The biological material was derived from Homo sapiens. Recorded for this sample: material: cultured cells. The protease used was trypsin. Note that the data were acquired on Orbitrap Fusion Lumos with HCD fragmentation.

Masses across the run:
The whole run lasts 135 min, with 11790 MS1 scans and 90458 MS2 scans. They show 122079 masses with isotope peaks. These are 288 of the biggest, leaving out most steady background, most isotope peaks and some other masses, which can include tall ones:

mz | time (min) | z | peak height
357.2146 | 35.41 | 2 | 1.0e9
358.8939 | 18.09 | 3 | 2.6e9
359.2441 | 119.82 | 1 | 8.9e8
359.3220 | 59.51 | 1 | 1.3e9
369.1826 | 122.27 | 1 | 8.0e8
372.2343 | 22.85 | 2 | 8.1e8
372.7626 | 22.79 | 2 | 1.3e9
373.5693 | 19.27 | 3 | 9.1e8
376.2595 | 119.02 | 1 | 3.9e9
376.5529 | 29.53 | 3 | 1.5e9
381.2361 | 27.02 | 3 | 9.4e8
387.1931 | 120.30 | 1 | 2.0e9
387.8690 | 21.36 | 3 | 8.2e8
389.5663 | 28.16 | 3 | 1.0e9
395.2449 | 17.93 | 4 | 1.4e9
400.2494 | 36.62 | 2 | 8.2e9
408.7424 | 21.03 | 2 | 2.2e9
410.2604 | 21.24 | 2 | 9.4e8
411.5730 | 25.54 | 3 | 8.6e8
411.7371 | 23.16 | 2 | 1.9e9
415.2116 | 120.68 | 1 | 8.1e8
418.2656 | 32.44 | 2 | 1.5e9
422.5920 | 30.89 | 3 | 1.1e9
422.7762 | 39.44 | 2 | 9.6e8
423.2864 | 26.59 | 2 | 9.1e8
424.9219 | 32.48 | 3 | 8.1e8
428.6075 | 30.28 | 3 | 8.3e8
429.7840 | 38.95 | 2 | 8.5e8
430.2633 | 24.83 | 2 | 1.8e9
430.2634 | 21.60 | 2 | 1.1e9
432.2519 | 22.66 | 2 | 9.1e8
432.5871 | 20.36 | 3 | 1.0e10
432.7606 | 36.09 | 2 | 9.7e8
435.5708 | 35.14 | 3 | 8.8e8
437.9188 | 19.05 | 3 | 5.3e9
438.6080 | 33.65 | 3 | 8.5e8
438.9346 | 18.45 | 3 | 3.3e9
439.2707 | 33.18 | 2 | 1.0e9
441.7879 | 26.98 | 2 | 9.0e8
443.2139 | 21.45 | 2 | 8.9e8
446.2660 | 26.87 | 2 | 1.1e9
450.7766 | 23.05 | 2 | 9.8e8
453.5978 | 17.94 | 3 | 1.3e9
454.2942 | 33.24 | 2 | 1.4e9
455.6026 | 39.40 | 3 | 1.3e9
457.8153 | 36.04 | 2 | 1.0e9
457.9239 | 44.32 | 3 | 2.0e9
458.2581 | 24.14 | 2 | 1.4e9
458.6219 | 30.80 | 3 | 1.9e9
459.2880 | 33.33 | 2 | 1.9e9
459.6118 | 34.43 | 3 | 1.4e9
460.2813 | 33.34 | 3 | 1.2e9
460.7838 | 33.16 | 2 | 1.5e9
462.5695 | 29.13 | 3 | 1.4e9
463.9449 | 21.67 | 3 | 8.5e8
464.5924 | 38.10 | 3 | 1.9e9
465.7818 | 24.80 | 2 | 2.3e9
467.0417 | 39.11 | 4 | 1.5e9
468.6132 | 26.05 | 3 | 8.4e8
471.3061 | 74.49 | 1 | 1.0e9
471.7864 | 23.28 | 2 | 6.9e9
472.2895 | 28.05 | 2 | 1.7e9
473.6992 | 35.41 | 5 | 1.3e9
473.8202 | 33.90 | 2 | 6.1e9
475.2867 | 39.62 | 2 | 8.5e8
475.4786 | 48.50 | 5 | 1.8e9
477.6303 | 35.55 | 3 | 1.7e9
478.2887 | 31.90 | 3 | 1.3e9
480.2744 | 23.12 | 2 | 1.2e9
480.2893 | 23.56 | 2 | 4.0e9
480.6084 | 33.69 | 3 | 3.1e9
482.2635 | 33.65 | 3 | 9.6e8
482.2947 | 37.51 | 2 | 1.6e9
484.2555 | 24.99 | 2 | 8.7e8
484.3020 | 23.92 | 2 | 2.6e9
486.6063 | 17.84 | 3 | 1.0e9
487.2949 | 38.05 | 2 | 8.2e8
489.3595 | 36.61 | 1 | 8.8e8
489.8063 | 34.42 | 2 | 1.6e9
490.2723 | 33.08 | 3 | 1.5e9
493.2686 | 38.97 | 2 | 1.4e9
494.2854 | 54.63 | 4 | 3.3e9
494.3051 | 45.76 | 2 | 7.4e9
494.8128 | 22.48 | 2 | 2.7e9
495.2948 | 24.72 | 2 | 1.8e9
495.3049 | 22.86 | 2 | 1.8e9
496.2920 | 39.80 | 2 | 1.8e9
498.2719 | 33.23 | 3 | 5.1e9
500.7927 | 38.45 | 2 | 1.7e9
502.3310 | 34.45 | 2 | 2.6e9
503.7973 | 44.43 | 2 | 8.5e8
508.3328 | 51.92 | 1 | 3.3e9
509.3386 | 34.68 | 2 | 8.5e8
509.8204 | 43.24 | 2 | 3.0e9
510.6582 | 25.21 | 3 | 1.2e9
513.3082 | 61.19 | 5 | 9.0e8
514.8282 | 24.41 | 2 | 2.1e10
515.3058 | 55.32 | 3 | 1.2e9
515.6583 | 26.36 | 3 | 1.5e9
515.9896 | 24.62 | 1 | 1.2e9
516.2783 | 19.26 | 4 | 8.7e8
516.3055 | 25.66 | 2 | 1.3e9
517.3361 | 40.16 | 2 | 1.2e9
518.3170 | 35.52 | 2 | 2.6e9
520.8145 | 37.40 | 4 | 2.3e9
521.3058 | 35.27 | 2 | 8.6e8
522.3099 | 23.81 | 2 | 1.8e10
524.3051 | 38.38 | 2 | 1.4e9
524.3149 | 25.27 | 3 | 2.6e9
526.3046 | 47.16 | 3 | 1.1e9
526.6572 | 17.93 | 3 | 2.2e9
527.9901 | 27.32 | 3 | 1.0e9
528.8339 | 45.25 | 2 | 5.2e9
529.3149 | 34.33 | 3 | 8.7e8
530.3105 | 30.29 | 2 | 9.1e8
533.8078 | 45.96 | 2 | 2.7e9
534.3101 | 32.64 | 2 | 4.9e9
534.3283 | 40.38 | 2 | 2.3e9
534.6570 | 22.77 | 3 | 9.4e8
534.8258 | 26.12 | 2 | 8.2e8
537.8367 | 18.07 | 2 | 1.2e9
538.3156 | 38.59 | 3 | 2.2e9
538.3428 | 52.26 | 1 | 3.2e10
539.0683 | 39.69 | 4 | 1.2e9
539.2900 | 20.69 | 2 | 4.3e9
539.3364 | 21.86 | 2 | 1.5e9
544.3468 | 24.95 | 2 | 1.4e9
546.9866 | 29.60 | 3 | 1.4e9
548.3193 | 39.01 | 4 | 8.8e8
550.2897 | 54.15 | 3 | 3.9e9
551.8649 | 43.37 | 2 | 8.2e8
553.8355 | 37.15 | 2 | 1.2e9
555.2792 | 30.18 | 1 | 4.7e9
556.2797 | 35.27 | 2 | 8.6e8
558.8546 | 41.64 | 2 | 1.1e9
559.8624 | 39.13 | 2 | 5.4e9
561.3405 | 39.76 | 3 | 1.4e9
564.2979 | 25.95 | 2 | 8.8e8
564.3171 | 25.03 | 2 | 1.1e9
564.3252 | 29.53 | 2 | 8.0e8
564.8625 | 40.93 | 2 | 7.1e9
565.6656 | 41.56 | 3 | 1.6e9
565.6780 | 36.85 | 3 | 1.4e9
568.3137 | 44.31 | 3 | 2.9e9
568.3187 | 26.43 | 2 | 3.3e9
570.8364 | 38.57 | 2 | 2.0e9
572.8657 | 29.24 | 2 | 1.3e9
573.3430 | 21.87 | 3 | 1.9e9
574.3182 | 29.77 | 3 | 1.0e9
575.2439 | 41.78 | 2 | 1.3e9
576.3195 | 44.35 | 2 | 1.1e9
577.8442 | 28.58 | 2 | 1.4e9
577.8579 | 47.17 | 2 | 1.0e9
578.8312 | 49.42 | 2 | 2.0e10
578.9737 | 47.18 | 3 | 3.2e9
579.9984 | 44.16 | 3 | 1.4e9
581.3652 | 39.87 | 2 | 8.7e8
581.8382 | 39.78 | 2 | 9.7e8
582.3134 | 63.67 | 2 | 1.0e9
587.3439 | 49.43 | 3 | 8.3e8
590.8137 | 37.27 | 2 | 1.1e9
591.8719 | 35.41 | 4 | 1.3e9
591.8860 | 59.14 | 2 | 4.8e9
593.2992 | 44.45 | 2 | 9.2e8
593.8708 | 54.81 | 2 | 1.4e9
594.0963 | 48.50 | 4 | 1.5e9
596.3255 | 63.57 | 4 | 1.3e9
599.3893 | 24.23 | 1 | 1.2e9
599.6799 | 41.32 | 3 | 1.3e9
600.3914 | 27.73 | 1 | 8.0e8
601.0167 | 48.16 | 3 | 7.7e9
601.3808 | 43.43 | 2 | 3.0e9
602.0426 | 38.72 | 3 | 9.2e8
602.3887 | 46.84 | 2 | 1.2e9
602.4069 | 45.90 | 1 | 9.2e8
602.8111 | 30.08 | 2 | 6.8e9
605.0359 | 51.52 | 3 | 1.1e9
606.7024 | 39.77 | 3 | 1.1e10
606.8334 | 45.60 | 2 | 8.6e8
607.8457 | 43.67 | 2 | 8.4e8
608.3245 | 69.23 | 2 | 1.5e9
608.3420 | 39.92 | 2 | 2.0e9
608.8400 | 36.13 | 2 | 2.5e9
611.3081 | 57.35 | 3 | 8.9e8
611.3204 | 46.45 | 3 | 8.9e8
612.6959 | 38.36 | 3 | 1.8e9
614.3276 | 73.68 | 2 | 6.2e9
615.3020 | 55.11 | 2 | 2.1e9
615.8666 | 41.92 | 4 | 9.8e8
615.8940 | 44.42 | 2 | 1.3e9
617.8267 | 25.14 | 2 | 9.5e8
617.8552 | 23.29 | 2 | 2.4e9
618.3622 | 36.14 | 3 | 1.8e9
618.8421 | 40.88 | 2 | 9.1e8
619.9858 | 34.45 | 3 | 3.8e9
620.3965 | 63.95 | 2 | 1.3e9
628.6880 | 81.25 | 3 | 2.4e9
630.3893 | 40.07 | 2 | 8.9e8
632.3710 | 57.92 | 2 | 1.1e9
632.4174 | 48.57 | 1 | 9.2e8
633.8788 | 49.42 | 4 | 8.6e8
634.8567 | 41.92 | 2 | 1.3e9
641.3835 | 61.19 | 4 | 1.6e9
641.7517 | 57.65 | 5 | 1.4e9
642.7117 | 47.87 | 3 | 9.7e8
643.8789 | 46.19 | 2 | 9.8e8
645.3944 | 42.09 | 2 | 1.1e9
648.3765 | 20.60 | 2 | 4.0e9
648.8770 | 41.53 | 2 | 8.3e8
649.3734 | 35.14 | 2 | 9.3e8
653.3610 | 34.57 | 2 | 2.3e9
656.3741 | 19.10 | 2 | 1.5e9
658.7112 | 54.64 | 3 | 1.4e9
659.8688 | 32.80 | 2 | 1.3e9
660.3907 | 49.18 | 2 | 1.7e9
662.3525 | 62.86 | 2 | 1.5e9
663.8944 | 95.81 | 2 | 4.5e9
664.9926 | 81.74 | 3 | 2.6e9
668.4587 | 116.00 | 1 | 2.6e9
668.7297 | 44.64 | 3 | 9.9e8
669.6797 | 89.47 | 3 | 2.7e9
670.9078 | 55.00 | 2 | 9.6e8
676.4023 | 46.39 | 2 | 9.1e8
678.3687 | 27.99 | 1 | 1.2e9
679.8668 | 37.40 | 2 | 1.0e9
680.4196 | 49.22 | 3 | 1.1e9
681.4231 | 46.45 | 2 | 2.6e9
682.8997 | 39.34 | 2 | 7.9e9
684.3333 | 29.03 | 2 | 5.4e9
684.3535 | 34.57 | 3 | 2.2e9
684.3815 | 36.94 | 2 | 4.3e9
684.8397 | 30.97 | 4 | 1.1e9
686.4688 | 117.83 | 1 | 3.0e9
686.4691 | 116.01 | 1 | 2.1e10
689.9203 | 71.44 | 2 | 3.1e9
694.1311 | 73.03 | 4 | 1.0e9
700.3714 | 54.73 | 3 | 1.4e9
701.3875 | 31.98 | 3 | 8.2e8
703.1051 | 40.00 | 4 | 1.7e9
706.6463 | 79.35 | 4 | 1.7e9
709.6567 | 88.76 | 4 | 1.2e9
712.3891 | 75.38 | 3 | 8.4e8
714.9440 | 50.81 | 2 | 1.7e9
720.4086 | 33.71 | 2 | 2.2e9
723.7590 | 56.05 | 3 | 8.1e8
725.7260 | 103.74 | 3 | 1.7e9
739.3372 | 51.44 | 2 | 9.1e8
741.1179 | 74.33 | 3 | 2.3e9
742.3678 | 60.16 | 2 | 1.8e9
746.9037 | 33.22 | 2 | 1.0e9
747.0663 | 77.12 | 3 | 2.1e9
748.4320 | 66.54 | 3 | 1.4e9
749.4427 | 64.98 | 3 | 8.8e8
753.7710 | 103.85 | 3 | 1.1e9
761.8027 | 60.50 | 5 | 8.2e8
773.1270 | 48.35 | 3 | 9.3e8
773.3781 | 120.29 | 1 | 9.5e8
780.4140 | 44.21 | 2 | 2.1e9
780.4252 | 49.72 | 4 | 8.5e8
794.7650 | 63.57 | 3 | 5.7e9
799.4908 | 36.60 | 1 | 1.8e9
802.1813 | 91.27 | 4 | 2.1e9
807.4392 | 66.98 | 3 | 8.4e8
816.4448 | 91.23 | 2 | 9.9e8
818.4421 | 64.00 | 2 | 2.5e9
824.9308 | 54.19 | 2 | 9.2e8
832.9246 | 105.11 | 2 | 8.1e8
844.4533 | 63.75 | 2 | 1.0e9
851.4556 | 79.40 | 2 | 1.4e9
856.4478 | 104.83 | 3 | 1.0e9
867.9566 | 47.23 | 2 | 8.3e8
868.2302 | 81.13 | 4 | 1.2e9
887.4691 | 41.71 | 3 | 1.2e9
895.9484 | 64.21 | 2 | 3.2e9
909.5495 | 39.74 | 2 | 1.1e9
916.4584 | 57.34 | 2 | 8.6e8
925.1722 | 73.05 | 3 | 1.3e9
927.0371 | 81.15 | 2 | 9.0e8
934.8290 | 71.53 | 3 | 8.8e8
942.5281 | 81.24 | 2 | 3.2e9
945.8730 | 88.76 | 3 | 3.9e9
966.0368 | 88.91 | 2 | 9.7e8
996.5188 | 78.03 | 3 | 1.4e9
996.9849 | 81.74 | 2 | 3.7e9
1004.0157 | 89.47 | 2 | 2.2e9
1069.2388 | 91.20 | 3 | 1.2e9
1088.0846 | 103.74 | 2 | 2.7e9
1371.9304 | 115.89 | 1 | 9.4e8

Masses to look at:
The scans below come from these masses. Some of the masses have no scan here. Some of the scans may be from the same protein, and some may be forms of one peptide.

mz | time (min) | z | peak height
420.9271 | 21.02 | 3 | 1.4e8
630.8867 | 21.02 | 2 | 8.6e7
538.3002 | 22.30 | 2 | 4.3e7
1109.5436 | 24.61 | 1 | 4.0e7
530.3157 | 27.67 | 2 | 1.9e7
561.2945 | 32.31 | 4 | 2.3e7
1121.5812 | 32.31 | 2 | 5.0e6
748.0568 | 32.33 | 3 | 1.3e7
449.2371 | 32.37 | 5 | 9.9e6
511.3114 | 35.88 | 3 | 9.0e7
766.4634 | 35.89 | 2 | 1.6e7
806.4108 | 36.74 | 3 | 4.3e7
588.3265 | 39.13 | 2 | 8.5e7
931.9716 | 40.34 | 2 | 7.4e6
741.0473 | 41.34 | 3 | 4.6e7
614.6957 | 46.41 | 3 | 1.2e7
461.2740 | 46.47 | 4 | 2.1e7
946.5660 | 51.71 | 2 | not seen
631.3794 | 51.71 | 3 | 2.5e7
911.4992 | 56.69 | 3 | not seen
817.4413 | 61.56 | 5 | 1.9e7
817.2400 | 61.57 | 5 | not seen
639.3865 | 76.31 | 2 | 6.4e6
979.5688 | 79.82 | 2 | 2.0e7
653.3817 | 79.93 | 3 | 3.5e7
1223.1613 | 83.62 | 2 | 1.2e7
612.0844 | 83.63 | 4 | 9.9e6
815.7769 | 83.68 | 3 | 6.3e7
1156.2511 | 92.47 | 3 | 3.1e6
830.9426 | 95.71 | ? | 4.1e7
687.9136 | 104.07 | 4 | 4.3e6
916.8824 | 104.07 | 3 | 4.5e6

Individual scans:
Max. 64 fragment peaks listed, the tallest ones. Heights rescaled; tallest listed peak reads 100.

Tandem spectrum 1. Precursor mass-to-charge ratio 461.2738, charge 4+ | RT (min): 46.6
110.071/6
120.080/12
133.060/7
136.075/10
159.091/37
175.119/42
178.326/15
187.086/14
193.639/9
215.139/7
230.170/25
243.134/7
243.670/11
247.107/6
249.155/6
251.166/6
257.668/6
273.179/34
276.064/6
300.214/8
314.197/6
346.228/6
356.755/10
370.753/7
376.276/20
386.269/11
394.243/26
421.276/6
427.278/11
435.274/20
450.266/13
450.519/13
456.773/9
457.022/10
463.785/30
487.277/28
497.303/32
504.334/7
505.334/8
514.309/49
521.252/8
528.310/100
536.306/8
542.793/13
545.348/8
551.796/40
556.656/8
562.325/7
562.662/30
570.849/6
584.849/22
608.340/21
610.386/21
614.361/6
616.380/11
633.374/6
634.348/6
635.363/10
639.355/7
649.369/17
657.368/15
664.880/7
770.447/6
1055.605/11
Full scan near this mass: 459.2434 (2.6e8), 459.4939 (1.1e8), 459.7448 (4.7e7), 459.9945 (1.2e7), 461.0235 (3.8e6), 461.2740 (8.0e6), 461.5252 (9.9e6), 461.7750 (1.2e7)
Fragment matches:
mz,ion
175.119,y1 +R
545.348,y4 +TLR
273.179,y4^2
394.243,y6^2 +LE
487.277,y8^2 +GE
551.796,y9^2 +E
608.340,y10^2 +L
664.880,y11^2 +L
386.269,b1 +[TMT6plex]-R
193.639,b1^2
257.668,b2^2 +Q
370.753,b4^2 +LL
435.274,b5^2 +E
463.785,b6^2 +G
1055.605,b7 +E
528.310,b7^2
584.849,b8^2 +L
649.369,b9^2 +E
556.656,b12^3 +TLR
314.197,y2-NH3
427.278,y3-NH3
657.368,y5-NH3
770.447,y6-NH3
542.793,y9-H2O^2
497.303,b2-NH3
249.155,b2-NH3^2
610.386,b3-NH3
456.773,parent-H2O^4
457.022,parent-NH3^4
215.139,internal TL
243.134,internal LE
230.170,tag ion
Matches: {"[TMT6plex]-RQLLEGELETLRR": "99%"}
From: Periplakin (PPL, O60437)

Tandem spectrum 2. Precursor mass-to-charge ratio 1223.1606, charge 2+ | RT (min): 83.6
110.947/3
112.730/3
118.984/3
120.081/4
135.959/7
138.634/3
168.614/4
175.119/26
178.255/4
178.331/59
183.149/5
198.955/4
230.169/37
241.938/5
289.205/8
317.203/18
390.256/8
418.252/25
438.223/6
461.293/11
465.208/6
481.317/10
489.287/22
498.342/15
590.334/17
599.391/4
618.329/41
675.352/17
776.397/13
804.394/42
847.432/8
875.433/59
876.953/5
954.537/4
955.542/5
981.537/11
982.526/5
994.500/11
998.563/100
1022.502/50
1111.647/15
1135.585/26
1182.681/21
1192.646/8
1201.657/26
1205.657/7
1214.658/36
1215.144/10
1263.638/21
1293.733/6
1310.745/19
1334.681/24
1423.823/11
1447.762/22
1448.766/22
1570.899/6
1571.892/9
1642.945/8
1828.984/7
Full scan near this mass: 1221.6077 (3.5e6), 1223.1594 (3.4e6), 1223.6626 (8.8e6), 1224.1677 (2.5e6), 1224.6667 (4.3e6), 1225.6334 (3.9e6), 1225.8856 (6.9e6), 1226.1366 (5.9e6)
Fragment matches:
mz,ion
175.119,y1 +R
498.342,y4 +PLL
599.391,y5 +T
998.563,y10
1111.647,y11 +L
1182.681,y12 +A
1310.745,y13 +Q
1423.823,y14 +I
1570.899,y15 +F
317.203,b1 +[TMT6plex]-S
418.252,b2 +T
489.287,b3 +A
618.329,b4 +E
675.352,b5 +G
804.394,b6 +E
875.433,b7 +A
1022.502,b8 +F
1135.585,b9 +I
1263.638,b10 +Q
1334.681,b11 +A
1447.762,b12 +L
481.317,y4-NH3
981.537,y10-NH3
289.205,a1
390.256,a2
461.293,a3
590.334,a4
776.397,a6
847.432,a7
994.500,a8
1214.658,parent-NH3^2
120.081,imm(F)
230.169,tag ion
1448.766,b12 iso1
1571.892,y15 iso1
Matches: {"[TMT6plex]-STAEGEAFIQALPGSGTTPLLR": "99%"}
From: Periplakin (PPL, O60437)

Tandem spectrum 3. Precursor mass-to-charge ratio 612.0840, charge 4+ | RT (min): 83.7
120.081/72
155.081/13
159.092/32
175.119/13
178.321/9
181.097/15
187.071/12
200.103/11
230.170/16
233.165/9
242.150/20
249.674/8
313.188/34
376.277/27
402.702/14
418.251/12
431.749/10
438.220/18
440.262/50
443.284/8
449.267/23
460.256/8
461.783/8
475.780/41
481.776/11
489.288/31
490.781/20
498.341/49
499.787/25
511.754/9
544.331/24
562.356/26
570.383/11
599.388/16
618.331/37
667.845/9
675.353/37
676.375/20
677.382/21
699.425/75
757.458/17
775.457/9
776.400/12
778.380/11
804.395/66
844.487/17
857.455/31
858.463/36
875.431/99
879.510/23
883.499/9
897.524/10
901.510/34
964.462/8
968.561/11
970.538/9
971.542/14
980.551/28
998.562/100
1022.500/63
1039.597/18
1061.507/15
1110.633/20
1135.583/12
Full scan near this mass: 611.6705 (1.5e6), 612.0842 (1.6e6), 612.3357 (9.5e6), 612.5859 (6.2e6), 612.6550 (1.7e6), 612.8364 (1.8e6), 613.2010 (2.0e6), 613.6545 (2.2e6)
The same neutral mass as scan 2, in a different charge state and at about the same time. The peaks in common include scan 2's b6, b7, b8, b9, y1, y4, y5 and y10.
Fragment matches:
mz,ion
175.119,y1 +R
498.341,y4 +PLL
249.674,y4^2
599.388,y5 +T
757.458,y7 +GT
844.487,y8 +S
901.510,y9 +G
998.562,y10 +P
499.787,y10^2
418.251,b2 +[TMT6plex]-ST
489.288,b3 +A
618.331,b4 +E
675.353,b5 +G
804.395,b6 +E
875.431,b7 +A
1022.500,b8 +F
1135.583,b9 +I
883.499,y9-H2O
980.551,y10-H2O
490.781,y10-H2O^2
776.400,a6
155.081,internal PG
187.071,internal EG
200.103,internal QA
242.150,internal IQ
313.188,internal IQA
460.256,internal AFIQ
120.081,imm(F)
230.170,tag ion
Matches: {"[TMT6plex]-STAEGEAFIQALPGSGTTPLLR": "99%"}
From: Periplakin (PPL, O60437)

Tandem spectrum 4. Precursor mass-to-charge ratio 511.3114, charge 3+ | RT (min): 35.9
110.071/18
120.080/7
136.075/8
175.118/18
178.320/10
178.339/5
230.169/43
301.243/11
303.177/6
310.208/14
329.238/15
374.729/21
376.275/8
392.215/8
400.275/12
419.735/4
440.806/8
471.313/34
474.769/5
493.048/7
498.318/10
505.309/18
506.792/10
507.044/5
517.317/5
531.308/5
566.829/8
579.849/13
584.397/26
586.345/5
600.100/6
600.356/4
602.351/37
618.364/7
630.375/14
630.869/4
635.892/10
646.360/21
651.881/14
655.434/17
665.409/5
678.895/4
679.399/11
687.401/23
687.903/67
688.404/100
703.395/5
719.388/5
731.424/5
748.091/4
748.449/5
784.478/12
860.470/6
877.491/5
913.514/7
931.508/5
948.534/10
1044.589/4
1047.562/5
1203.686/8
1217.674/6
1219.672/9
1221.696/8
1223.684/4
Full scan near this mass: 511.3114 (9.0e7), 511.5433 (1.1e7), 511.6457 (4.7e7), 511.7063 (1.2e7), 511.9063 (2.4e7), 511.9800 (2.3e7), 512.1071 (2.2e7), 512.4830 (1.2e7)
Fragment matches:
mz,ion
175.118,y1 +R
310.208,y3^2 +K[TMT6plex]S
748.449,y4 +E
374.729,y4^2
877.491,y5 +E
948.534,y6 +A
474.769,y6^2
531.308,y7^2 +L
566.829,y8^2 +A
1203.686,y9 +A
602.351,y9^2
329.238,b1 +[TMT6plex]-V
400.275,b2 +A
471.313,b3 +A
584.397,b4 +L
655.434,b5 +A
784.478,b6 +E
913.514,b7 +E
635.892,b8^2 +K[TMT6plex]
731.424,y4-NH3
860.470,y5-NH3
931.508,y6-NH3
1044.589,y7-NH3
301.243,a1
505.309,parent-H2O^3
230.169,tag ion
Matches: {"[TMT6plex]-VAALAEEK[TMT6plex]SR": "99%"}
From: Periplakin (PPL, O60437)

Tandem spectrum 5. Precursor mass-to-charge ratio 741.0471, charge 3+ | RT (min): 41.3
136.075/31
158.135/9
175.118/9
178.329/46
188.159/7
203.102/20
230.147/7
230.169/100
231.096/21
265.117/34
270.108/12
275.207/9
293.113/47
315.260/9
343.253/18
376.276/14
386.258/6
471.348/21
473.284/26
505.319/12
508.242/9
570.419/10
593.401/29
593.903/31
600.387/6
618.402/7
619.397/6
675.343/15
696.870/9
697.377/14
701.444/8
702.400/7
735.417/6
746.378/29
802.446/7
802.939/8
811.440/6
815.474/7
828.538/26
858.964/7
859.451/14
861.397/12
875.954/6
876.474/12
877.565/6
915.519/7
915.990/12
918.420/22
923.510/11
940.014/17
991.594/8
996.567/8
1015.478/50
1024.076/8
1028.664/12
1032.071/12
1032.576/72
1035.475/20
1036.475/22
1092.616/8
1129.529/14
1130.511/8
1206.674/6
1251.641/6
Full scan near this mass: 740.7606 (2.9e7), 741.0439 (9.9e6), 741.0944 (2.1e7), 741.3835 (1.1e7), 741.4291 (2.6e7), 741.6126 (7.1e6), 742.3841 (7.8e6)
Fragment matches:
mz,ion
175.118,y1 +R
473.284,y4 +LQG
675.343,y6 +SD
746.378,y7 +A
861.397,y8 +D
918.420,y9 +G
1015.478,y10 +P
508.242,y10^2
1129.529,y11 +N
293.113,b2 +YE
1092.616,b7
1206.674,b8 +N
265.117,a2
270.108,internal PGD
570.419,internal VLK[TMT6plex]
702.400,internal K[TMT6plex]TEN
136.075,imm(Y)
230.169,tag ion
Matches: {"YEVLK[TMT6plex]TENPGDASDLQGR": "99%"}
From: Periplakin (PPL, O60437)

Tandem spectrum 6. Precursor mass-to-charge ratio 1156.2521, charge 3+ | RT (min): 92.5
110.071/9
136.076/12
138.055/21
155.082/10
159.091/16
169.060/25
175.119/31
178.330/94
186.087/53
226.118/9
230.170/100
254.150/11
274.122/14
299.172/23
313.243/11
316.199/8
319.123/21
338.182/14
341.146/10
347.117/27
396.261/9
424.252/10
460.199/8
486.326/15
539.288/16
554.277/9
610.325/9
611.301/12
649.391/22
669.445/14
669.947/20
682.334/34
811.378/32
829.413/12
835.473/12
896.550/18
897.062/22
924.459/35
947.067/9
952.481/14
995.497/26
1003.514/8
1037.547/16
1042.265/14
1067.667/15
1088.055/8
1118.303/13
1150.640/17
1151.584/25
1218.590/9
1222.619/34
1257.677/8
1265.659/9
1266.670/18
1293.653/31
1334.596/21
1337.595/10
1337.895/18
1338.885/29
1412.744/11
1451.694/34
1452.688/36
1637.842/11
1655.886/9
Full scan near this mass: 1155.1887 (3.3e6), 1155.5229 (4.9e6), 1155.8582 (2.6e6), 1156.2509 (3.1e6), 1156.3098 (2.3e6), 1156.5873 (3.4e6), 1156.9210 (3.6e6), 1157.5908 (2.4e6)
Fragment matches:
mz,ion
175.119,y1 +R
338.182,y2 +Y
611.301,y4 +C[Carbamidomethyl]I
682.334,y5 +A
811.378,y6 +E
924.459,y7 +L
1037.547,y8 +L
1151.584,y9 +N
1222.619,y10 +A
1451.694,y12 +ND
186.087,b2 +GQ
299.172,b3 +I
1293.653,b8
1257.677,y21-NH3^2
169.060,b2-NH3
1265.659,a8
254.150,internal PGV
424.252,internal PGVGL
460.199,internal IC[Carbamidomethyl]W
649.391,internal YQK[TMT6plex]
136.076,imm(Y)
159.091,imm(W)
230.170,tag ion
1452.688,y12 iso1
Matches: {"GQIC[Carbamidomethyl]WYQK[TMT6plex]PGVGLDAINDANLLEAC[Carbamidomethyl]IYR": "90%"}
From: Farnesyl pyrophosphate synthase (FDPS, P14324)

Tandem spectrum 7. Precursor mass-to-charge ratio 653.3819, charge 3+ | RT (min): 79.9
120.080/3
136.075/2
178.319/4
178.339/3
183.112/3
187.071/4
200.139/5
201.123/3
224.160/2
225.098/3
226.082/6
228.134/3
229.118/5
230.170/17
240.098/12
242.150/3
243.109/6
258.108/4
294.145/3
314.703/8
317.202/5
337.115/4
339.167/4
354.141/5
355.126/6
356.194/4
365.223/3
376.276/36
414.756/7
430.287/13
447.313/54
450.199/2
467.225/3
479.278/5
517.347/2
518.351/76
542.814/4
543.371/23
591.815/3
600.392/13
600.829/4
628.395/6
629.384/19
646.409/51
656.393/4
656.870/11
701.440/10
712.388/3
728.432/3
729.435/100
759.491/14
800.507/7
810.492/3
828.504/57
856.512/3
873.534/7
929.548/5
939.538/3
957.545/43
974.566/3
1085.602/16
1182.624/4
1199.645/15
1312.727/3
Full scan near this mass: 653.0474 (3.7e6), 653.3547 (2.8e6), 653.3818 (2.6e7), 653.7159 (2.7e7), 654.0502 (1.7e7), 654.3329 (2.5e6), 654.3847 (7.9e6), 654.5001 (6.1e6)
Fragment matches:
mz,ion
376.276,y1 +K[TMT6plex]
447.313,y2 +A
224.160,y2^2
518.351,y3 +A
646.409,y4 +Q
759.491,y5 +L
873.534,y6 +N
317.202,b1 +[TMT6plex]-S
430.287,b2 +L
543.371,b3 +L
600.392,b4 +G
729.435,b5 +E
828.504,b6 +V
957.545,b7 +E
1085.602,b8 +Q
1199.645,b9 +N
1312.727,b10 +L
628.395,y4-H2O
629.384,y4-NH3
856.512,y6-NH3
810.492,b6-H2O
939.538,b7-H2O
1182.624,b9-NH3
701.440,a5
800.507,a6
929.548,a7
187.071,internal GE
200.139,internal NL-CO
201.123,internal EV-CO
228.134,internal NL
229.118,internal EV
240.098,internal EQ-H2O
242.150,internal LQ
243.109,internal QN
258.108,internal EQ
356.194,internal QNL
230.170,tag ion
Matches: {"[TMT6plex]-SLLGEVEQNLQAAK[TMT6plex]": "99%"}
From: Periplakin (PPL, O60437)

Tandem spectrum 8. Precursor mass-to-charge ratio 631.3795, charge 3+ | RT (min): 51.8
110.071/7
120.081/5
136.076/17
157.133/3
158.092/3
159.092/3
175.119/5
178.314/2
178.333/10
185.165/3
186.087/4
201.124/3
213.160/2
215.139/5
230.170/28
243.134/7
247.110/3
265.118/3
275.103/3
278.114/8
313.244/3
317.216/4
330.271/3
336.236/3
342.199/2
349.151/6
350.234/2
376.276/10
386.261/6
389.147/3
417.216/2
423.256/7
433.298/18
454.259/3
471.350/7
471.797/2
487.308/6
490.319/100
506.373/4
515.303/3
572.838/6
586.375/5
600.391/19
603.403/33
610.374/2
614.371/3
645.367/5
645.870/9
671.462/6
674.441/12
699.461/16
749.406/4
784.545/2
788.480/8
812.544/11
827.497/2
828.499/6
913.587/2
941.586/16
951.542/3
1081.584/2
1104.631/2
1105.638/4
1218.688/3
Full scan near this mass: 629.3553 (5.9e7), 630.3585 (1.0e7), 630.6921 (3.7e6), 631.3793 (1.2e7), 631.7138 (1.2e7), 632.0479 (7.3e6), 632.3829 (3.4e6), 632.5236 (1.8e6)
Fragment matches:
mz,ion
376.276,y1 +K[TMT6plex]
433.298,y2 +G
490.319,y3 +G
603.403,y4 +I
674.441,y5 +A
788.480,y6 +N
951.542,y7 +Y
471.350,b2 +LK[TMT6plex]
600.391,b3 +E
699.461,b4 +V
350.234,b4^2
812.544,b5 +L
941.586,b6 +E
1218.688,b8 +YN
645.367,b9^2 +A
586.375,y4-NH3
671.462,a4
784.545,a5
913.587,a6
158.092,internal NA-CO
185.165,internal VL-CO
186.087,internal NA
213.160,internal VL
215.139,internal LE-CO
243.134,internal LE
278.114,internal YN
342.199,internal EVL
349.151,internal YNA
487.308,internal K[TMT6plex]E
136.076,imm(Y)
230.170,tag ion
Matches: {"LK[TMT6plex]EVLEYNAIGGK[TMT6plex]": "99%"}
From: Farnesyl pyrophosphate synthase (FDPS, P14324)

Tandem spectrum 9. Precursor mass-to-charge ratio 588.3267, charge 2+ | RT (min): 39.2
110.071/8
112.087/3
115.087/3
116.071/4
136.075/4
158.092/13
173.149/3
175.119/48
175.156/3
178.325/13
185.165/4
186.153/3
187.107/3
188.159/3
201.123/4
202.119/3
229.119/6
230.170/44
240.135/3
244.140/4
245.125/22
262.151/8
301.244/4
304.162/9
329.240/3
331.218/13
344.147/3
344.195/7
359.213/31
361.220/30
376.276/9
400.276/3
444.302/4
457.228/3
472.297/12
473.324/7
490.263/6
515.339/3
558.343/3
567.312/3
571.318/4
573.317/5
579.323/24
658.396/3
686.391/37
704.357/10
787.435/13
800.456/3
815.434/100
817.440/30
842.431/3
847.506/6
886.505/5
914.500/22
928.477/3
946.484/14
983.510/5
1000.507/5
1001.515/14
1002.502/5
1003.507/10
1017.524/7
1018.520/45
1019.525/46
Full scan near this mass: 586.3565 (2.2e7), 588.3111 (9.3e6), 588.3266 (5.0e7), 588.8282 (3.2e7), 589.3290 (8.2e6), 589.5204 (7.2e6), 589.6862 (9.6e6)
Fragment matches:
mz,ion
175.119,y1 +R
262.151,y2 +S
361.220,y3 +V
490.263,y4 +E
704.357,y6 +DV
817.440,y7 +L
359.213,b1 +[TMT6plex]-E
472.297,b2 +L
686.391,b4 +DV
815.434,b5 +E
914.500,b6 +V
158.092,y1-NH3
244.140,y2-H2O
245.125,y2-NH3
344.195,y3-NH3
571.318,y5-H2O
331.218,a1
444.302,a2
658.396,a4
787.435,a5
886.505,a6
579.323,parent-H2O^2
187.107,internal VS
201.123,internal LD-CO
229.119,internal LD
344.147,internal DVE
457.228,internal LDVE
112.087,imm(R-NH3)
230.170,tag ion
Matches: {"[TMT6plex]-ELDVEVSR": "99%"}
From: Periplakin (PPL, O60437)

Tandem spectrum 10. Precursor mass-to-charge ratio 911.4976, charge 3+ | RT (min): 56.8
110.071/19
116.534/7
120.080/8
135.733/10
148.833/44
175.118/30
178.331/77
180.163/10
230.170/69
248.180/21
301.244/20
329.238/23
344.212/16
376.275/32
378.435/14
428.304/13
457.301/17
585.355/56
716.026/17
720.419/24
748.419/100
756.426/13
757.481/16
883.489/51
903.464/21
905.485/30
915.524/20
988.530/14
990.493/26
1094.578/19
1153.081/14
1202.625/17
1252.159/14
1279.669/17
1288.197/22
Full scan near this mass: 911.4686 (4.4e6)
Fragment matches: -
Matches: not identified

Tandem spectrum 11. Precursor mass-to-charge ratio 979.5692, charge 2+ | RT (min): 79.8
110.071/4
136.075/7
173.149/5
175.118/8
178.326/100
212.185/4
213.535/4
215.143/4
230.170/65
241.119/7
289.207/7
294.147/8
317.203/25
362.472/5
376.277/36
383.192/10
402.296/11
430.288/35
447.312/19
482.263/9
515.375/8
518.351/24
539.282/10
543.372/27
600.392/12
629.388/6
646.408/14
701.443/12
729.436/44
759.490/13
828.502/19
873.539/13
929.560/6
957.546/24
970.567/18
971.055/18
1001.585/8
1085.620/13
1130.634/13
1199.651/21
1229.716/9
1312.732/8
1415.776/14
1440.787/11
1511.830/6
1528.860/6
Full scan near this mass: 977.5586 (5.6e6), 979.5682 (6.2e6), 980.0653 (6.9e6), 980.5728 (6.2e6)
Same neutral mass as scan 7, in a different charge state and at about the same time. Recurring here: scan 7's b9, b10, y1, y2, y3, y4, y5 and y6.
Fragment matches:
mz,ion
376.277,y1 +K[TMT6plex]
447.312,y2 +A
518.351,y3 +A
646.408,y4 +Q
759.490,y5 +L
873.539,y6 +N
1001.585,y7 +Q
1130.634,y8 +E
1229.716,y9 +V
1415.776,y11 +GE
1528.860,y12 +L
317.203,b1 +[TMT6plex]-S
430.288,b2 +L
543.372,b3 +L
600.392,b4 +G
729.436,b5 +E
828.502,b6 +V
957.546,b7 +E
1085.620,b8 +Q
1199.651,b9 +N
1312.732,b10 +L
1440.787,b11 +Q
1511.830,b12 +A
629.388,y4-NH3
289.207,a1
402.296,a2
515.375,a3
701.443,a5
970.567,parent-H2O^2
971.055,parent-NH3^2
230.170,tag ion
Matches: {"[TMT6plex]-SLLGEVEQNLQAAK[TMT6plex]": "99%"}
From: Periplakin (PPL, O60437)

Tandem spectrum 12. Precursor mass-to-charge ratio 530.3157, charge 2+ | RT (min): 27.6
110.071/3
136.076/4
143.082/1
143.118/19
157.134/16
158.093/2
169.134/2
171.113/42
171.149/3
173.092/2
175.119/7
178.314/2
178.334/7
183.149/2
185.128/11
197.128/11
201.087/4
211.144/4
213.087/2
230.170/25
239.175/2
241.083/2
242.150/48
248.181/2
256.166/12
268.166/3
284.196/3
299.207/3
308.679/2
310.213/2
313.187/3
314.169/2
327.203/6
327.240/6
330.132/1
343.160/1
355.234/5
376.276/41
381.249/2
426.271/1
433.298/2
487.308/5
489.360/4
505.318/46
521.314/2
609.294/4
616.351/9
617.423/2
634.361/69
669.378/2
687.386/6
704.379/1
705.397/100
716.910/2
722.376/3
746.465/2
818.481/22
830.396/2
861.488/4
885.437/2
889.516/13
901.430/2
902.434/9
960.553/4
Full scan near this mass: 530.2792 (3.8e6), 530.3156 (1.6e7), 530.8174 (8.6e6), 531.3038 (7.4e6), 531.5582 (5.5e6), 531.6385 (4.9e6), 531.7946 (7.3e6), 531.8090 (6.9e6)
Fragment matches:
mz,ion
376.276,y1 +K[TMT6plex]
505.318,y2 +E
634.361,y3 +E
705.397,y4 +A
818.481,y5 +L
889.516,y6 +A
960.553,y7 +A
171.113,b2 +VA
242.150,b3 +A
355.234,b4 +L
426.271,b5 +A
487.308,y2-H2O
616.351,y3-H2O
687.386,y4-H2O
143.118,a2
327.240,a4
521.314,parent-H2O^2
143.082,internal AA
157.134,internal AL-CO
173.092,internal AE-CO
185.128,internal AL
201.087,internal AE
256.166,internal AAL
314.169,internal LAE
327.203,internal AALA
330.132,internal AEE
230.170,tag ion
Matches: {"VAALAEEK[TMT6plex]": "99%"}
From: Periplakin (PPL, O60437)

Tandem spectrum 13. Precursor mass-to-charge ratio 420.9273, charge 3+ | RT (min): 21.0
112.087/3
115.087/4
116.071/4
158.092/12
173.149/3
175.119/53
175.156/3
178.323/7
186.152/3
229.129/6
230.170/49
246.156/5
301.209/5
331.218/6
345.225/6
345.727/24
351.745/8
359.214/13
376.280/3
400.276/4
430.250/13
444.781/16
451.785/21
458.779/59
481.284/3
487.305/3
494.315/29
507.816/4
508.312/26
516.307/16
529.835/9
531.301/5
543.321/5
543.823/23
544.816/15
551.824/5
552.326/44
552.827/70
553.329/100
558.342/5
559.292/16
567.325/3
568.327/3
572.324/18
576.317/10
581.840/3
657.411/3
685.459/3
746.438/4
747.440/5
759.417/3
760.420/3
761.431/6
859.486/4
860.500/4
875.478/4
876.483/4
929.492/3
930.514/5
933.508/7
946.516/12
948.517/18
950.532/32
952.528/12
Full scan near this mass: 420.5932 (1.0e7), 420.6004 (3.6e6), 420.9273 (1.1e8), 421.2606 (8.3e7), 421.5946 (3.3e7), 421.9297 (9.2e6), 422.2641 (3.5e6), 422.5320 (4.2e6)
Fragment matches:
mz,ion
175.119,y1 +R
246.156,y2 +A
345.225,y3 +V
351.745,y4^2 +K[TMT6plex]
451.785,y6^2 +AE
359.214,b1 +[TMT6plex]-E
430.250,b2 +A
559.292,b3 +E
458.779,b4^2 +K[TMT6plex]
508.312,b5^2 +V
158.092,y1-NH3
229.129,y2-NH3
685.459,y4-NH3
331.218,a1
531.301,a3
558.342,internal AEK[TMT6plex]
657.411,internal AEK[TMT6plex]V
112.087,imm(R-NH3)
230.170,tag ion
Matches: {"[TMT6plex]-EAEK[TMT6plex]VAR": "99%"}
From: Farnesyl pyrophosphate synthase (FDPS, P14324)

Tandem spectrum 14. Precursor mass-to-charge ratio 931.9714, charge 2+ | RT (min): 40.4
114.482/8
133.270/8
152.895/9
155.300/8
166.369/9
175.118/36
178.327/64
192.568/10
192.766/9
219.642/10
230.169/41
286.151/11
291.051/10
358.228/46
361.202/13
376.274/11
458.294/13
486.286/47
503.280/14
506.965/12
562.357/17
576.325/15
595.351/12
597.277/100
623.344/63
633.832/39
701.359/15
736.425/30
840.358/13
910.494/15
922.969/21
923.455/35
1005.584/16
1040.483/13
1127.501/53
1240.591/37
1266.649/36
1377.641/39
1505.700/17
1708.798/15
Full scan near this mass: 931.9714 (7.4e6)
Fragment matches:
mz,ion
175.118,y1 +R
597.277,y4 +YMQ
840.358,y6 +QD
1040.483,y8 +SL
1127.501,y9 +S
1240.591,y10 +L
1377.641,y11 +H
1505.700,y12 +Q
358.228,b1 +[TMT6plex]-Q
486.286,b2 +Q
623.344,b3 +H
736.425,b4 +L
910.494,b6 +SS
576.325,b8^2 +LQ
1266.649,b9 +D
633.832,b9^2
286.151,y2-NH3
1005.584,b7-H2O
503.280,b7-H2O^2
458.294,a2
595.351,a3
922.969,parent-H2O^2
923.455,parent-NH3^2
230.169,tag ion
Matches: {"[TMT6plex]-QQHLSSLQDYMQR": "99%"}
From: Periplakin (PPL, O60437)

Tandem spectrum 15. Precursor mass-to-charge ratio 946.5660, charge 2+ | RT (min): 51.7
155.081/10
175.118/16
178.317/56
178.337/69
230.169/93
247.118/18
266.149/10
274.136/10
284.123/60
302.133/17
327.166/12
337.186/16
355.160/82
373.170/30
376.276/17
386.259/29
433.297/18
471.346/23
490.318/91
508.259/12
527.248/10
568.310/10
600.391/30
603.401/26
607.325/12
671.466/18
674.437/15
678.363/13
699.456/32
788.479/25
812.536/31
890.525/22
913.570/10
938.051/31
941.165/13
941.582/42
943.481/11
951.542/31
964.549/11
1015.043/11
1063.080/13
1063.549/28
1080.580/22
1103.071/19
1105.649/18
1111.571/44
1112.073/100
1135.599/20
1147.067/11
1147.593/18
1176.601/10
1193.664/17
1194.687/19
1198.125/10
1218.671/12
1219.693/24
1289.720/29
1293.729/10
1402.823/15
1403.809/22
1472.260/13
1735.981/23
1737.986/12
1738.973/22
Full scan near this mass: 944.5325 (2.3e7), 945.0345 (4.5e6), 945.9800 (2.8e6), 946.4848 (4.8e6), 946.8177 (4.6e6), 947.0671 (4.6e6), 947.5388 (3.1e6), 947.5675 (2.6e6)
Same neutral mass as scan 8, in a different charge state and at about the same time. Recurring here: scan 8's b8, y1, y2, y3, y4, y5, y6 and y7.
Fragment matches:
mz,ion
376.276,y1 +K[TMT6plex]
433.297,y2 +G
490.318,y3 +G
603.401,y4 +I
674.437,y5 +A
788.479,y6 +N
951.542,y7 +Y
1080.580,y8 +E
1193.664,y9 +L
471.346,b2 +LK[TMT6plex]
600.391,b3 +E
699.456,b4 +V
812.536,b5 +L
941.582,b6 +E
1218.671,b8 +YN
1289.720,b9 +A
1402.823,b10 +I
1063.549,y8-NH3
671.466,a4
938.051,parent-NH3^2
230.169,tag ion
Matches: {"LK[TMT6plex]EVLEYNAIGGK[TMT6plex]": "99%"}
From: Farnesyl pyrophosphate synthase (FDPS, P14324)

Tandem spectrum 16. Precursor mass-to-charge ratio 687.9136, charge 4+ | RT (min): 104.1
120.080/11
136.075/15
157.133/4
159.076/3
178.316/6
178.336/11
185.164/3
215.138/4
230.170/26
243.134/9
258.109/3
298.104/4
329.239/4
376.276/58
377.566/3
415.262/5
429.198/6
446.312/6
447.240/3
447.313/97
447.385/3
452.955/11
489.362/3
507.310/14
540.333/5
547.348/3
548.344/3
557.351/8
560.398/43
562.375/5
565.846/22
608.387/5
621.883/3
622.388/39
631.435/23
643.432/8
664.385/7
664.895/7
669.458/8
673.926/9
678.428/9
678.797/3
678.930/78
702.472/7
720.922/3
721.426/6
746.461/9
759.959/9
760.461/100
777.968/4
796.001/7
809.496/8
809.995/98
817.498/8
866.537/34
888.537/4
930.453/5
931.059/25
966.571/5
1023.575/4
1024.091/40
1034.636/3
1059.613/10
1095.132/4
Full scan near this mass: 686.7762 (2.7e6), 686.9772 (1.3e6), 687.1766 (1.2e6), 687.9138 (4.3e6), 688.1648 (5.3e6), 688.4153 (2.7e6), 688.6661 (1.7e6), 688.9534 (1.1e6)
Fragment matches:
mz,ion
376.276,y1 +K[TMT6plex]
447.313,y2 +A
560.398,y3 +I
631.435,y4 +A
702.472,y5 +A
817.498,y6 +D
888.537,y7 +A
329.239,b1 +[TMT6plex]-V
557.351,b3 +LD
565.846,b6^2 +SEK[TMT6plex]
622.388,b7^2 +L
678.930,b8^2 +L
760.461,b9^2 +Y
809.995,b10^2 +V
866.537,b11^2 +L
931.059,b12^2 +E
966.571,b13^2 +A
1024.091,b14^2 +D
1059.613,b15^2 +A
1095.132,b16^2 +A
215.138,internal LE-CO
243.134,internal LE
258.109,internal ADA
429.198,internal LEAD
136.075,imm(Y)
230.170,tag ion
Matches: {"[TMT6plex]-VLDSEK[TMT6plex]LLYVLEADAAIAK[TMT6plex]": "99%"}
From: Periplakin (PPL, O60437)

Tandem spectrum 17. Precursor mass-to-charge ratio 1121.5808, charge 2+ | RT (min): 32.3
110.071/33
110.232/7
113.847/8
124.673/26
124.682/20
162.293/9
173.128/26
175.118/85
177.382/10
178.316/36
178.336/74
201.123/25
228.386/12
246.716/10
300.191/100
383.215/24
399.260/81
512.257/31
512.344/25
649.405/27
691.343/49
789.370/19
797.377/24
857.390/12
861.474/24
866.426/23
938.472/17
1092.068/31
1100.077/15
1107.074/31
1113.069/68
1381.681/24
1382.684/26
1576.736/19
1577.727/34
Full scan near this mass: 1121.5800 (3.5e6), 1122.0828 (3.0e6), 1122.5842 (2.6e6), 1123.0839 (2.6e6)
Fragment matches:
mz,ion
175.118,y1 +R
383.215,y3 +AH
512.257,y4 +E
938.472,y8
1381.681,y12
691.343,y12^2
797.377,y14^2 +PD
201.123,b2 +SI
300.191,b3 +V
399.260,b4 +V
512.344,b5 +I
649.405,b6 +H
861.474,b8 +PD
1576.736,y14-NH3
857.390,y15-NH3^2
173.128,a2
1113.069,parent-NH3^2
110.071,imm(H)
1382.684,y12 iso1
1577.727,y14-NH3 iso1
Matches: {"SIVVIHPDTGRELSPEEAHR": "99%"}
From: Periplakin (PPL, O60437)

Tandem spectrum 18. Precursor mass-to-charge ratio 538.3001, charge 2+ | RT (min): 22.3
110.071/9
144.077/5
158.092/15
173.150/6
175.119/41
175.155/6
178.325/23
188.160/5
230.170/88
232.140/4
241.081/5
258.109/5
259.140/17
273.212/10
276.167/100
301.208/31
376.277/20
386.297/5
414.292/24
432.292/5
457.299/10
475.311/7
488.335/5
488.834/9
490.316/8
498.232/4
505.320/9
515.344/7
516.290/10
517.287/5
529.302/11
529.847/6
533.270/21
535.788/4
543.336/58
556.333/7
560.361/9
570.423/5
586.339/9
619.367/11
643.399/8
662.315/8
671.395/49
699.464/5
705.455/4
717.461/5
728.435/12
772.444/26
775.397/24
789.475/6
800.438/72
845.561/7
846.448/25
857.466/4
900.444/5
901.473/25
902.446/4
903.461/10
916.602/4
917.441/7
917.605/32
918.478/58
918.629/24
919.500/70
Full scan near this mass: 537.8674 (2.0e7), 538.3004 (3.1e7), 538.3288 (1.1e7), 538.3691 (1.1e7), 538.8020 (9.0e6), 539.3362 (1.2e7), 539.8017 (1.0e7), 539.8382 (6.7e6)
Fragment matches:
mz,ion
175.119,y1 +R
276.167,y2 +T
533.270,y4 +QE
662.315,y5 +E
775.397,y6 +L
301.208,b1 +[TMT6plex]-A
414.292,b2 +L
543.336,b3 +E
671.395,b4 +Q
800.438,b5 +E
158.092,y1-NH3
259.140,y2-NH3
273.212,a1
386.297,a2
515.344,a3
643.399,a4
772.444,a5
529.302,parent-H2O^2
258.109,internal EQ
230.170,tag ion
Matches: {"[TMT6plex]-ALEQETR": "99%"}
From: Periplakin (PPL, O60437)

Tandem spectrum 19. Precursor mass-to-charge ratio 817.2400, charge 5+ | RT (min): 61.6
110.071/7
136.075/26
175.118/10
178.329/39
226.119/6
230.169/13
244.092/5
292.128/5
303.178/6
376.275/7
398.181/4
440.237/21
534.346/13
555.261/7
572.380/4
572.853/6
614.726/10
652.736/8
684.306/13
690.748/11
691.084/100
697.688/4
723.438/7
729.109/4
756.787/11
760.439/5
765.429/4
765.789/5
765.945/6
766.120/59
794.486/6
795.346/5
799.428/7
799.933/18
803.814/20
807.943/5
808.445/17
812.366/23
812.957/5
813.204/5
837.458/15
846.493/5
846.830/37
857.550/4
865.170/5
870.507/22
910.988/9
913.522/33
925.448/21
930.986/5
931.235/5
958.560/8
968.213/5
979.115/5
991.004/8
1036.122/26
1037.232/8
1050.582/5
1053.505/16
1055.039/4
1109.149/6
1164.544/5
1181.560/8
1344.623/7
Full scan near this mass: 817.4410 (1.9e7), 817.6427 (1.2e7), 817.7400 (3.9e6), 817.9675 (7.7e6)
Fragment matches:
mz,ion
175.118,y1 +R
303.178,y2 +Q
440.237,y3 +H
555.261,y4 +D
684.306,y5 +E
812.366,y6 +Q
925.448,y7 +L
1053.505,y8 +Q
1181.560,y9 +Q
1344.623,y10 +Y
572.853,b6^2
534.346,b8^3 +VK[TMT6plex]
857.550,b9^2 +L
614.726,b10^3 +Q
652.736,b11^3 +N
1036.122,b12^2 +D
691.084,b12^3
723.438,b13^3 +P
766.120,b14^3 +Q
803.814,b15^3 +L
846.830,b16^3 +E
870.507,b17^3 +A
913.522,b18^3 +E
795.346,y6-NH3
1164.544,y9-NH3
226.119,internal PQ
292.128,internal YQ
110.071,imm(H)
136.075,imm(Y)
230.169,tag ion
Matches: {"[TMT6plex]-VTEK[TMT6plex]EVVK[TMT6plex]LQNDPQLEAEYQQLQEDHQR": "99%"}
From: Periplakin (PPL, O60437)

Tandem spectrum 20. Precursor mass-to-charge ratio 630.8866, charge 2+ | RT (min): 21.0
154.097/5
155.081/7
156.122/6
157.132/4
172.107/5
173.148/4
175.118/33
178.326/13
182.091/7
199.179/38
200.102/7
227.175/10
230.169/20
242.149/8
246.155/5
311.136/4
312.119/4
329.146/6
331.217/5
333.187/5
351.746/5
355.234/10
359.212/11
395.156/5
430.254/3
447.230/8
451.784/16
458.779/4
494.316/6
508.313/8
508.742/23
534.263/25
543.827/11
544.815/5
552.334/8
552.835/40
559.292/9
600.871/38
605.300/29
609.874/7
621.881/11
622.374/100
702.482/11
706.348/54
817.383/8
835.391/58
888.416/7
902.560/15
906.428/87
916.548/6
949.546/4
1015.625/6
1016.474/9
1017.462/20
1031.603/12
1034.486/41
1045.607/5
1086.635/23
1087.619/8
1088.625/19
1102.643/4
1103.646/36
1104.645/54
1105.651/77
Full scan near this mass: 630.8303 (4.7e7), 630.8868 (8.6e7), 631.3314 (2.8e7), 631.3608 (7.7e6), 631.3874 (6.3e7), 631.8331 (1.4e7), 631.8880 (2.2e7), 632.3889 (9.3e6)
Same neutral mass as scan 13, in a different charge state and at about the same time. Shared peaks include that scan's b2, b3, b4^2, b5^2, y1, y2, y4^2 and y6^2.
Fragment matches:
mz,ion
175.118,y1 +R
246.155,y2 +A
702.482,y4 +K[TMT6plex]V
351.746,y4^2
902.560,y6 +AE
451.784,y6^2
359.212,b1 +[TMT6plex]-E
430.254,b2 +A
559.292,b3 +E
916.548,b4 +K[TMT6plex]
458.779,b4^2
1015.625,b5 +V
508.313,b5^2
543.827,b6^2 +A
331.217,a1
621.881,parent-H2O^2
622.374,parent-NH3^2
230.169,tag ion
Matches: {"[TMT6plex]-EAEK[TMT6plex]VAR": "98%"}
From: Farnesyl pyrophosphate synthase (FDPS, P14324)

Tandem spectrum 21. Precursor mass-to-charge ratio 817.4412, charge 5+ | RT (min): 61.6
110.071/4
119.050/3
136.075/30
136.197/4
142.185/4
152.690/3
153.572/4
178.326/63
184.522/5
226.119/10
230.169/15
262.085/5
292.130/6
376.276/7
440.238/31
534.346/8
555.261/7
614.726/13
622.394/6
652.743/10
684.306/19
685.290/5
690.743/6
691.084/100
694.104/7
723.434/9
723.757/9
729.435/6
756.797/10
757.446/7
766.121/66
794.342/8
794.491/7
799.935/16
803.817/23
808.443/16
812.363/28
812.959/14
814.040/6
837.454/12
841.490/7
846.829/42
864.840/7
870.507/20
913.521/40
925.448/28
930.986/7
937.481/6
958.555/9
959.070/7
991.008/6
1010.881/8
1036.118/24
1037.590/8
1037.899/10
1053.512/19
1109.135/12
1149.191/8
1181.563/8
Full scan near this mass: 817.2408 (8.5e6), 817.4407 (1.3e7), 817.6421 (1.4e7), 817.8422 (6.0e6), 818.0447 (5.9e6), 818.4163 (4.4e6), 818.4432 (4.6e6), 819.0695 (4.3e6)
Fragment matches:
mz,ion
440.238,y3 +HQR
555.261,y4 +D
684.306,y5 +E
812.363,y6 +Q
925.448,y7 +L
1053.512,y8 +Q
1181.563,y9 +Q
622.394,b7^2
534.346,b8^3 +K[TMT6plex]
614.726,b10^3 +LQ
652.743,b11^3 +N
1036.118,b12^2 +D
691.084,b12^3
723.434,b13^3 +P
766.121,b14^3 +Q
803.817,b15^3 +L
846.829,b16^3 +E
870.507,b17^3 +A
913.521,b18^3 +E
226.119,internal PQ
292.130,internal YQ
110.071,imm(H)
136.075,imm(Y)
230.169,tag ion
Matches: {"[TMT6plex]-VTEK[TMT6plex]EVVK[TMT6plex]LQNDPQLEAEYQQLQEDHQR picked at isotope +1": "99%"}
From: Periplakin (PPL, O60437)

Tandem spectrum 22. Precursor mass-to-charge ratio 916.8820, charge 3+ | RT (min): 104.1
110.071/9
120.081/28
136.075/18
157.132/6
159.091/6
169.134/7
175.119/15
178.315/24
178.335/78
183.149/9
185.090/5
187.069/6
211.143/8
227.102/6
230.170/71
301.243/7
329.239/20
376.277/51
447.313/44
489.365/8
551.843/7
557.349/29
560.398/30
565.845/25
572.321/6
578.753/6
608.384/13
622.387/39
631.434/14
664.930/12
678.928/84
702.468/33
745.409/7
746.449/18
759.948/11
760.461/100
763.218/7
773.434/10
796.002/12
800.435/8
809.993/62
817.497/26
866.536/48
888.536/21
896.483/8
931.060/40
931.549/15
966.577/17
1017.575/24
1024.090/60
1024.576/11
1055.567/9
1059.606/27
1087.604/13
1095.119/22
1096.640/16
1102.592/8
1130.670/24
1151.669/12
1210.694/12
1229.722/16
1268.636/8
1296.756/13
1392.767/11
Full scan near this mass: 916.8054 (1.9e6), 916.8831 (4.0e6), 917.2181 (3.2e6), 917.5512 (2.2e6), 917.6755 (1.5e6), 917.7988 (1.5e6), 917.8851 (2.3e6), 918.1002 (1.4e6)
Same neutral mass as scan 16, at another charge and at about the same time. Shared peaks include scan 16's b16^2, y1, y2, y3, y4, y5, y6 and y7.
Fragment matches:
mz,ion
376.277,y1 +K[TMT6plex]
447.313,y2 +A
560.398,y3 +I
631.434,y4 +A
702.468,y5 +A
817.497,y6 +D
888.536,y7 +A
1017.575,y8 +E
1229.722,y10 +VL
1096.640,y16^2
1210.694,y18^2 +LD
329.239,b1 +[TMT6plex]-V
557.349,b3 +LD
565.845,b6^2 +SEK[TMT6plex]
622.387,b7^2 +L
678.928,b8^2 +L
760.461,b9^2 +Y
809.993,b10^2 +V
866.536,b11^2 +L
931.060,b12^2 +E
966.577,b13^2 +A
1024.090,b14^2 +D
1059.606,b15^2 +A
1095.119,b16^2 +A
1151.669,b17^2 +I
301.243,a1
187.069,internal AD
136.075,imm(Y)
230.170,tag ion
Matches: {"[TMT6plex]-VLDSEK[TMT6plex]LLYVLEADAAIAK[TMT6plex]": "99%"}
From: Periplakin (PPL, O60437)

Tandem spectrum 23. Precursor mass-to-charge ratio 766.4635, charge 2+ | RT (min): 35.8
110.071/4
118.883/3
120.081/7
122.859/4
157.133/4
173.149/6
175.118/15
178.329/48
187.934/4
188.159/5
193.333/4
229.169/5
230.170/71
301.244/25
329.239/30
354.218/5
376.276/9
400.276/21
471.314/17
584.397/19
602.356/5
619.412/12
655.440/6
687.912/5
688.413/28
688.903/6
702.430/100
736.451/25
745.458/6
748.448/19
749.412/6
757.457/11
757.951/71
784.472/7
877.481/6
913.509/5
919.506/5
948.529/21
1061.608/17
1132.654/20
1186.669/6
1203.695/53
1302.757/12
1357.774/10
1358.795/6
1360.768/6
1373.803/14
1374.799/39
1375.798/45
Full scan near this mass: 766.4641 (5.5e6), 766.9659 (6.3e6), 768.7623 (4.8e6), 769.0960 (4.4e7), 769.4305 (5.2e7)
Same neutral mass as scan 4, in a different charge state and at about the same time. Shared peaks include that scan's b6, b7, y1, y4, y5, y6, y9 and y9^2.
Fragment matches:
mz,ion
175.118,y1 +R
619.412,y3 +K[TMT6plex]S
748.448,y4 +E
877.481,y5 +E
948.529,y6 +A
1061.608,y7 +L
1132.654,y8 +A
1203.695,y9 +A
602.356,y9^2
329.239,b1 +[TMT6plex]-V
400.276,b2 +A
471.314,b3 +A
584.397,b4 +L
655.440,b5 +A
784.472,b6 +E
913.509,b7 +E
1186.669,y9-NH3
301.244,a1
757.457,parent-H2O^2
757.951,parent-NH3^2
230.170,tag ion
Matches: {"[TMT6plex]-VAALAEEK[TMT6plex]SR": "99%"}
From: Periplakin (PPL, O60437)

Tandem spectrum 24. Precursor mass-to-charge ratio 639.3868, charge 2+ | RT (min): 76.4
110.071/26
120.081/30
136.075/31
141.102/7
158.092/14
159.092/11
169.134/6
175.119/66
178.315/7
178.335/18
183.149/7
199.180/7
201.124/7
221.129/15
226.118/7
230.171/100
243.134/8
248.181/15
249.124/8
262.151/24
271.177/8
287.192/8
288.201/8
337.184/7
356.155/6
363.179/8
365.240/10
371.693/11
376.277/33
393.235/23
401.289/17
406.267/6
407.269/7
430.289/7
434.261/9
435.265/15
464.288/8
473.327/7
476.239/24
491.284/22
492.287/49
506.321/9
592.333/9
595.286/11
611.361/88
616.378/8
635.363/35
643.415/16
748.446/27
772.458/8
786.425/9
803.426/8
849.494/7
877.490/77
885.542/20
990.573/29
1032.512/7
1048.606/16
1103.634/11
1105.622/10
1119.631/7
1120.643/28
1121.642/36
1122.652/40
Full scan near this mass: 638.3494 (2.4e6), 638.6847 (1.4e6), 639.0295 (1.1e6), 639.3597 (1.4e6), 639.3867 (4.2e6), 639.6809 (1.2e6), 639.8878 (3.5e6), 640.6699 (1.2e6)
Fragment matches:
mz,ion
175.119,y1 +R
288.201,y2 +L
401.289,y3 +L
643.415,y5 +EL
885.542,y7 +Q[Deamidated]I
393.235,b1 +[TMT6plex]-Y
635.363,b3 +Q[Deamidated]I
877.490,b5 +EL
990.573,b6 +L
158.092,y1-NH3
271.177,y2-NH3
365.240,a1
849.494,a5
136.075,imm(Y)
230.171,tag ion
Matches: {"[TMT6plex]-YQ[Deamidated]IELLLR": "80%", "[TMT6plex]-YIQ[Deamidated]ELLLR": "10%", "[TMT6plex]-YQ[Deamidated]ILELLR": "5%"}
From: Periplakin (PPL, O60437), if the peptide is right

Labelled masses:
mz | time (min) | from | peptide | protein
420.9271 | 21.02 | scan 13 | [TMT6plex]-EAEK[TMT6plex]VAR | FDPS
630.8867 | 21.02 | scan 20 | [TMT6plex]-EAEK[TMT6plex]VAR | FDPS
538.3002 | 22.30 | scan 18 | [TMT6plex]-ALEQETR | PPL
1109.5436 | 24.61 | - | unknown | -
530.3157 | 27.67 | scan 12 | VAALAEEK[TMT6plex] | PPL
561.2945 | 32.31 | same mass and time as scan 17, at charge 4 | SIVVIHPDTGRELSPEEAHR | PPL
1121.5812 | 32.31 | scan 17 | SIVVIHPDTGRELSPEEAHR | PPL
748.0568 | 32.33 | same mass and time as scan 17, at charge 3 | SIVVIHPDTGRELSPEEAHR | PPL
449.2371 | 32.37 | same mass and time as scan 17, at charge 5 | SIVVIHPDTGRELSPEEAHR | PPL
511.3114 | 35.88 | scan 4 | [TMT6plex]-VAALAEEK[TMT6plex]SR | PPL
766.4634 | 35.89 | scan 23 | [TMT6plex]-VAALAEEK[TMT6plex]SR | PPL
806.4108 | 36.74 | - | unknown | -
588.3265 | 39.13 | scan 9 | [TMT6plex]-ELDVEVSR | PPL
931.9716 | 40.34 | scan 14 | [TMT6plex]-QQHLSSLQDYMQR | PPL
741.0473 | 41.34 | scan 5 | YEVLK[TMT6plex]TENPGDASDLQGR | PPL
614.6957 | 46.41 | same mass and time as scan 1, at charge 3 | [TMT6plex]-RQLLEGELETLRR | PPL
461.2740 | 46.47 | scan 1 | [TMT6plex]-RQLLEGELETLRR | PPL
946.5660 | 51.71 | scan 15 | LK[TMT6plex]EVLEYNAIGGK[TMT6plex] | FDPS
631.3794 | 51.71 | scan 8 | LK[TMT6plex]EVLEYNAIGGK[TMT6plex] | FDPS
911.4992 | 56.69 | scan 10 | unknown | -
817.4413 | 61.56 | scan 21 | [TMT6plex]-VTEK[TMT6plex]EVVK[TMT6plex]LQNDPQLEAEYQQLQEDHQR picked at isotope +1 | PPL
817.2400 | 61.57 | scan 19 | [TMT6plex]-VTEK[TMT6plex]EVVK[TMT6plex]LQNDPQLEAEYQQLQEDHQR | PPL
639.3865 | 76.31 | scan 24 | [TMT6plex]-YQ[Deamidated]IELLLR (uncertain) | PPL, if the peptide is right
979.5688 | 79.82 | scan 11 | [TMT6plex]-SLLGEVEQNLQAAK[TMT6plex] | PPL
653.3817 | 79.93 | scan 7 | [TMT6plex]-SLLGEVEQNLQAAK[TMT6plex] | PPL
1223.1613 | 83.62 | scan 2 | [TMT6plex]-STAEGEAFIQALPGSGTTPLLR | PPL
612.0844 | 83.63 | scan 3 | [TMT6plex]-STAEGEAFIQALPGSGTTPLLR | PPL
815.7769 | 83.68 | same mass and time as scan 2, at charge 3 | [TMT6plex]-STAEGEAFIQALPGSGTTPLLR | PPL
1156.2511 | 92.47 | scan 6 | GQIC[Carbamidomethyl]WYQK[TMT6plex]PGVGLDAINDANLLEAC[Carbamidomethyl]IYR | FDPS
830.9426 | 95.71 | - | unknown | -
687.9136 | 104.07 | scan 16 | [TMT6plex]-VLDSEK[TMT6plex]LLYVLEADAAIAK[TMT6plex] | PPL
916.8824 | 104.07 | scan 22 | [TMT6plex]-VLDSEK[TMT6plex]LLYVLEADAAIAK[TMT6plex] | PPL

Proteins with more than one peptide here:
- Scans 1, 2, 3, 4, 5, 7, 9, 11, 12, 14, 16, 17, 18, 19, 21, 22 and 23: 12 peptides of Periplakin (PPL, O60437). These scans cover residues 75-93, 209-221, 488-505, 566-587, 667-680, 980-986, 1038-1047, 1052-1079, 1473-1485, 1532-1539 and 1657-1676 of its 1756 residues. Scan 24 may belong here too.
- Scans 6, 8, 13, 15 and 20: 3 peptides of Farnesyl pyrophosphate synthase (FDPS, P14324). These scans cover residues 111-123, 180-207 and 360-366 of its 419 residues.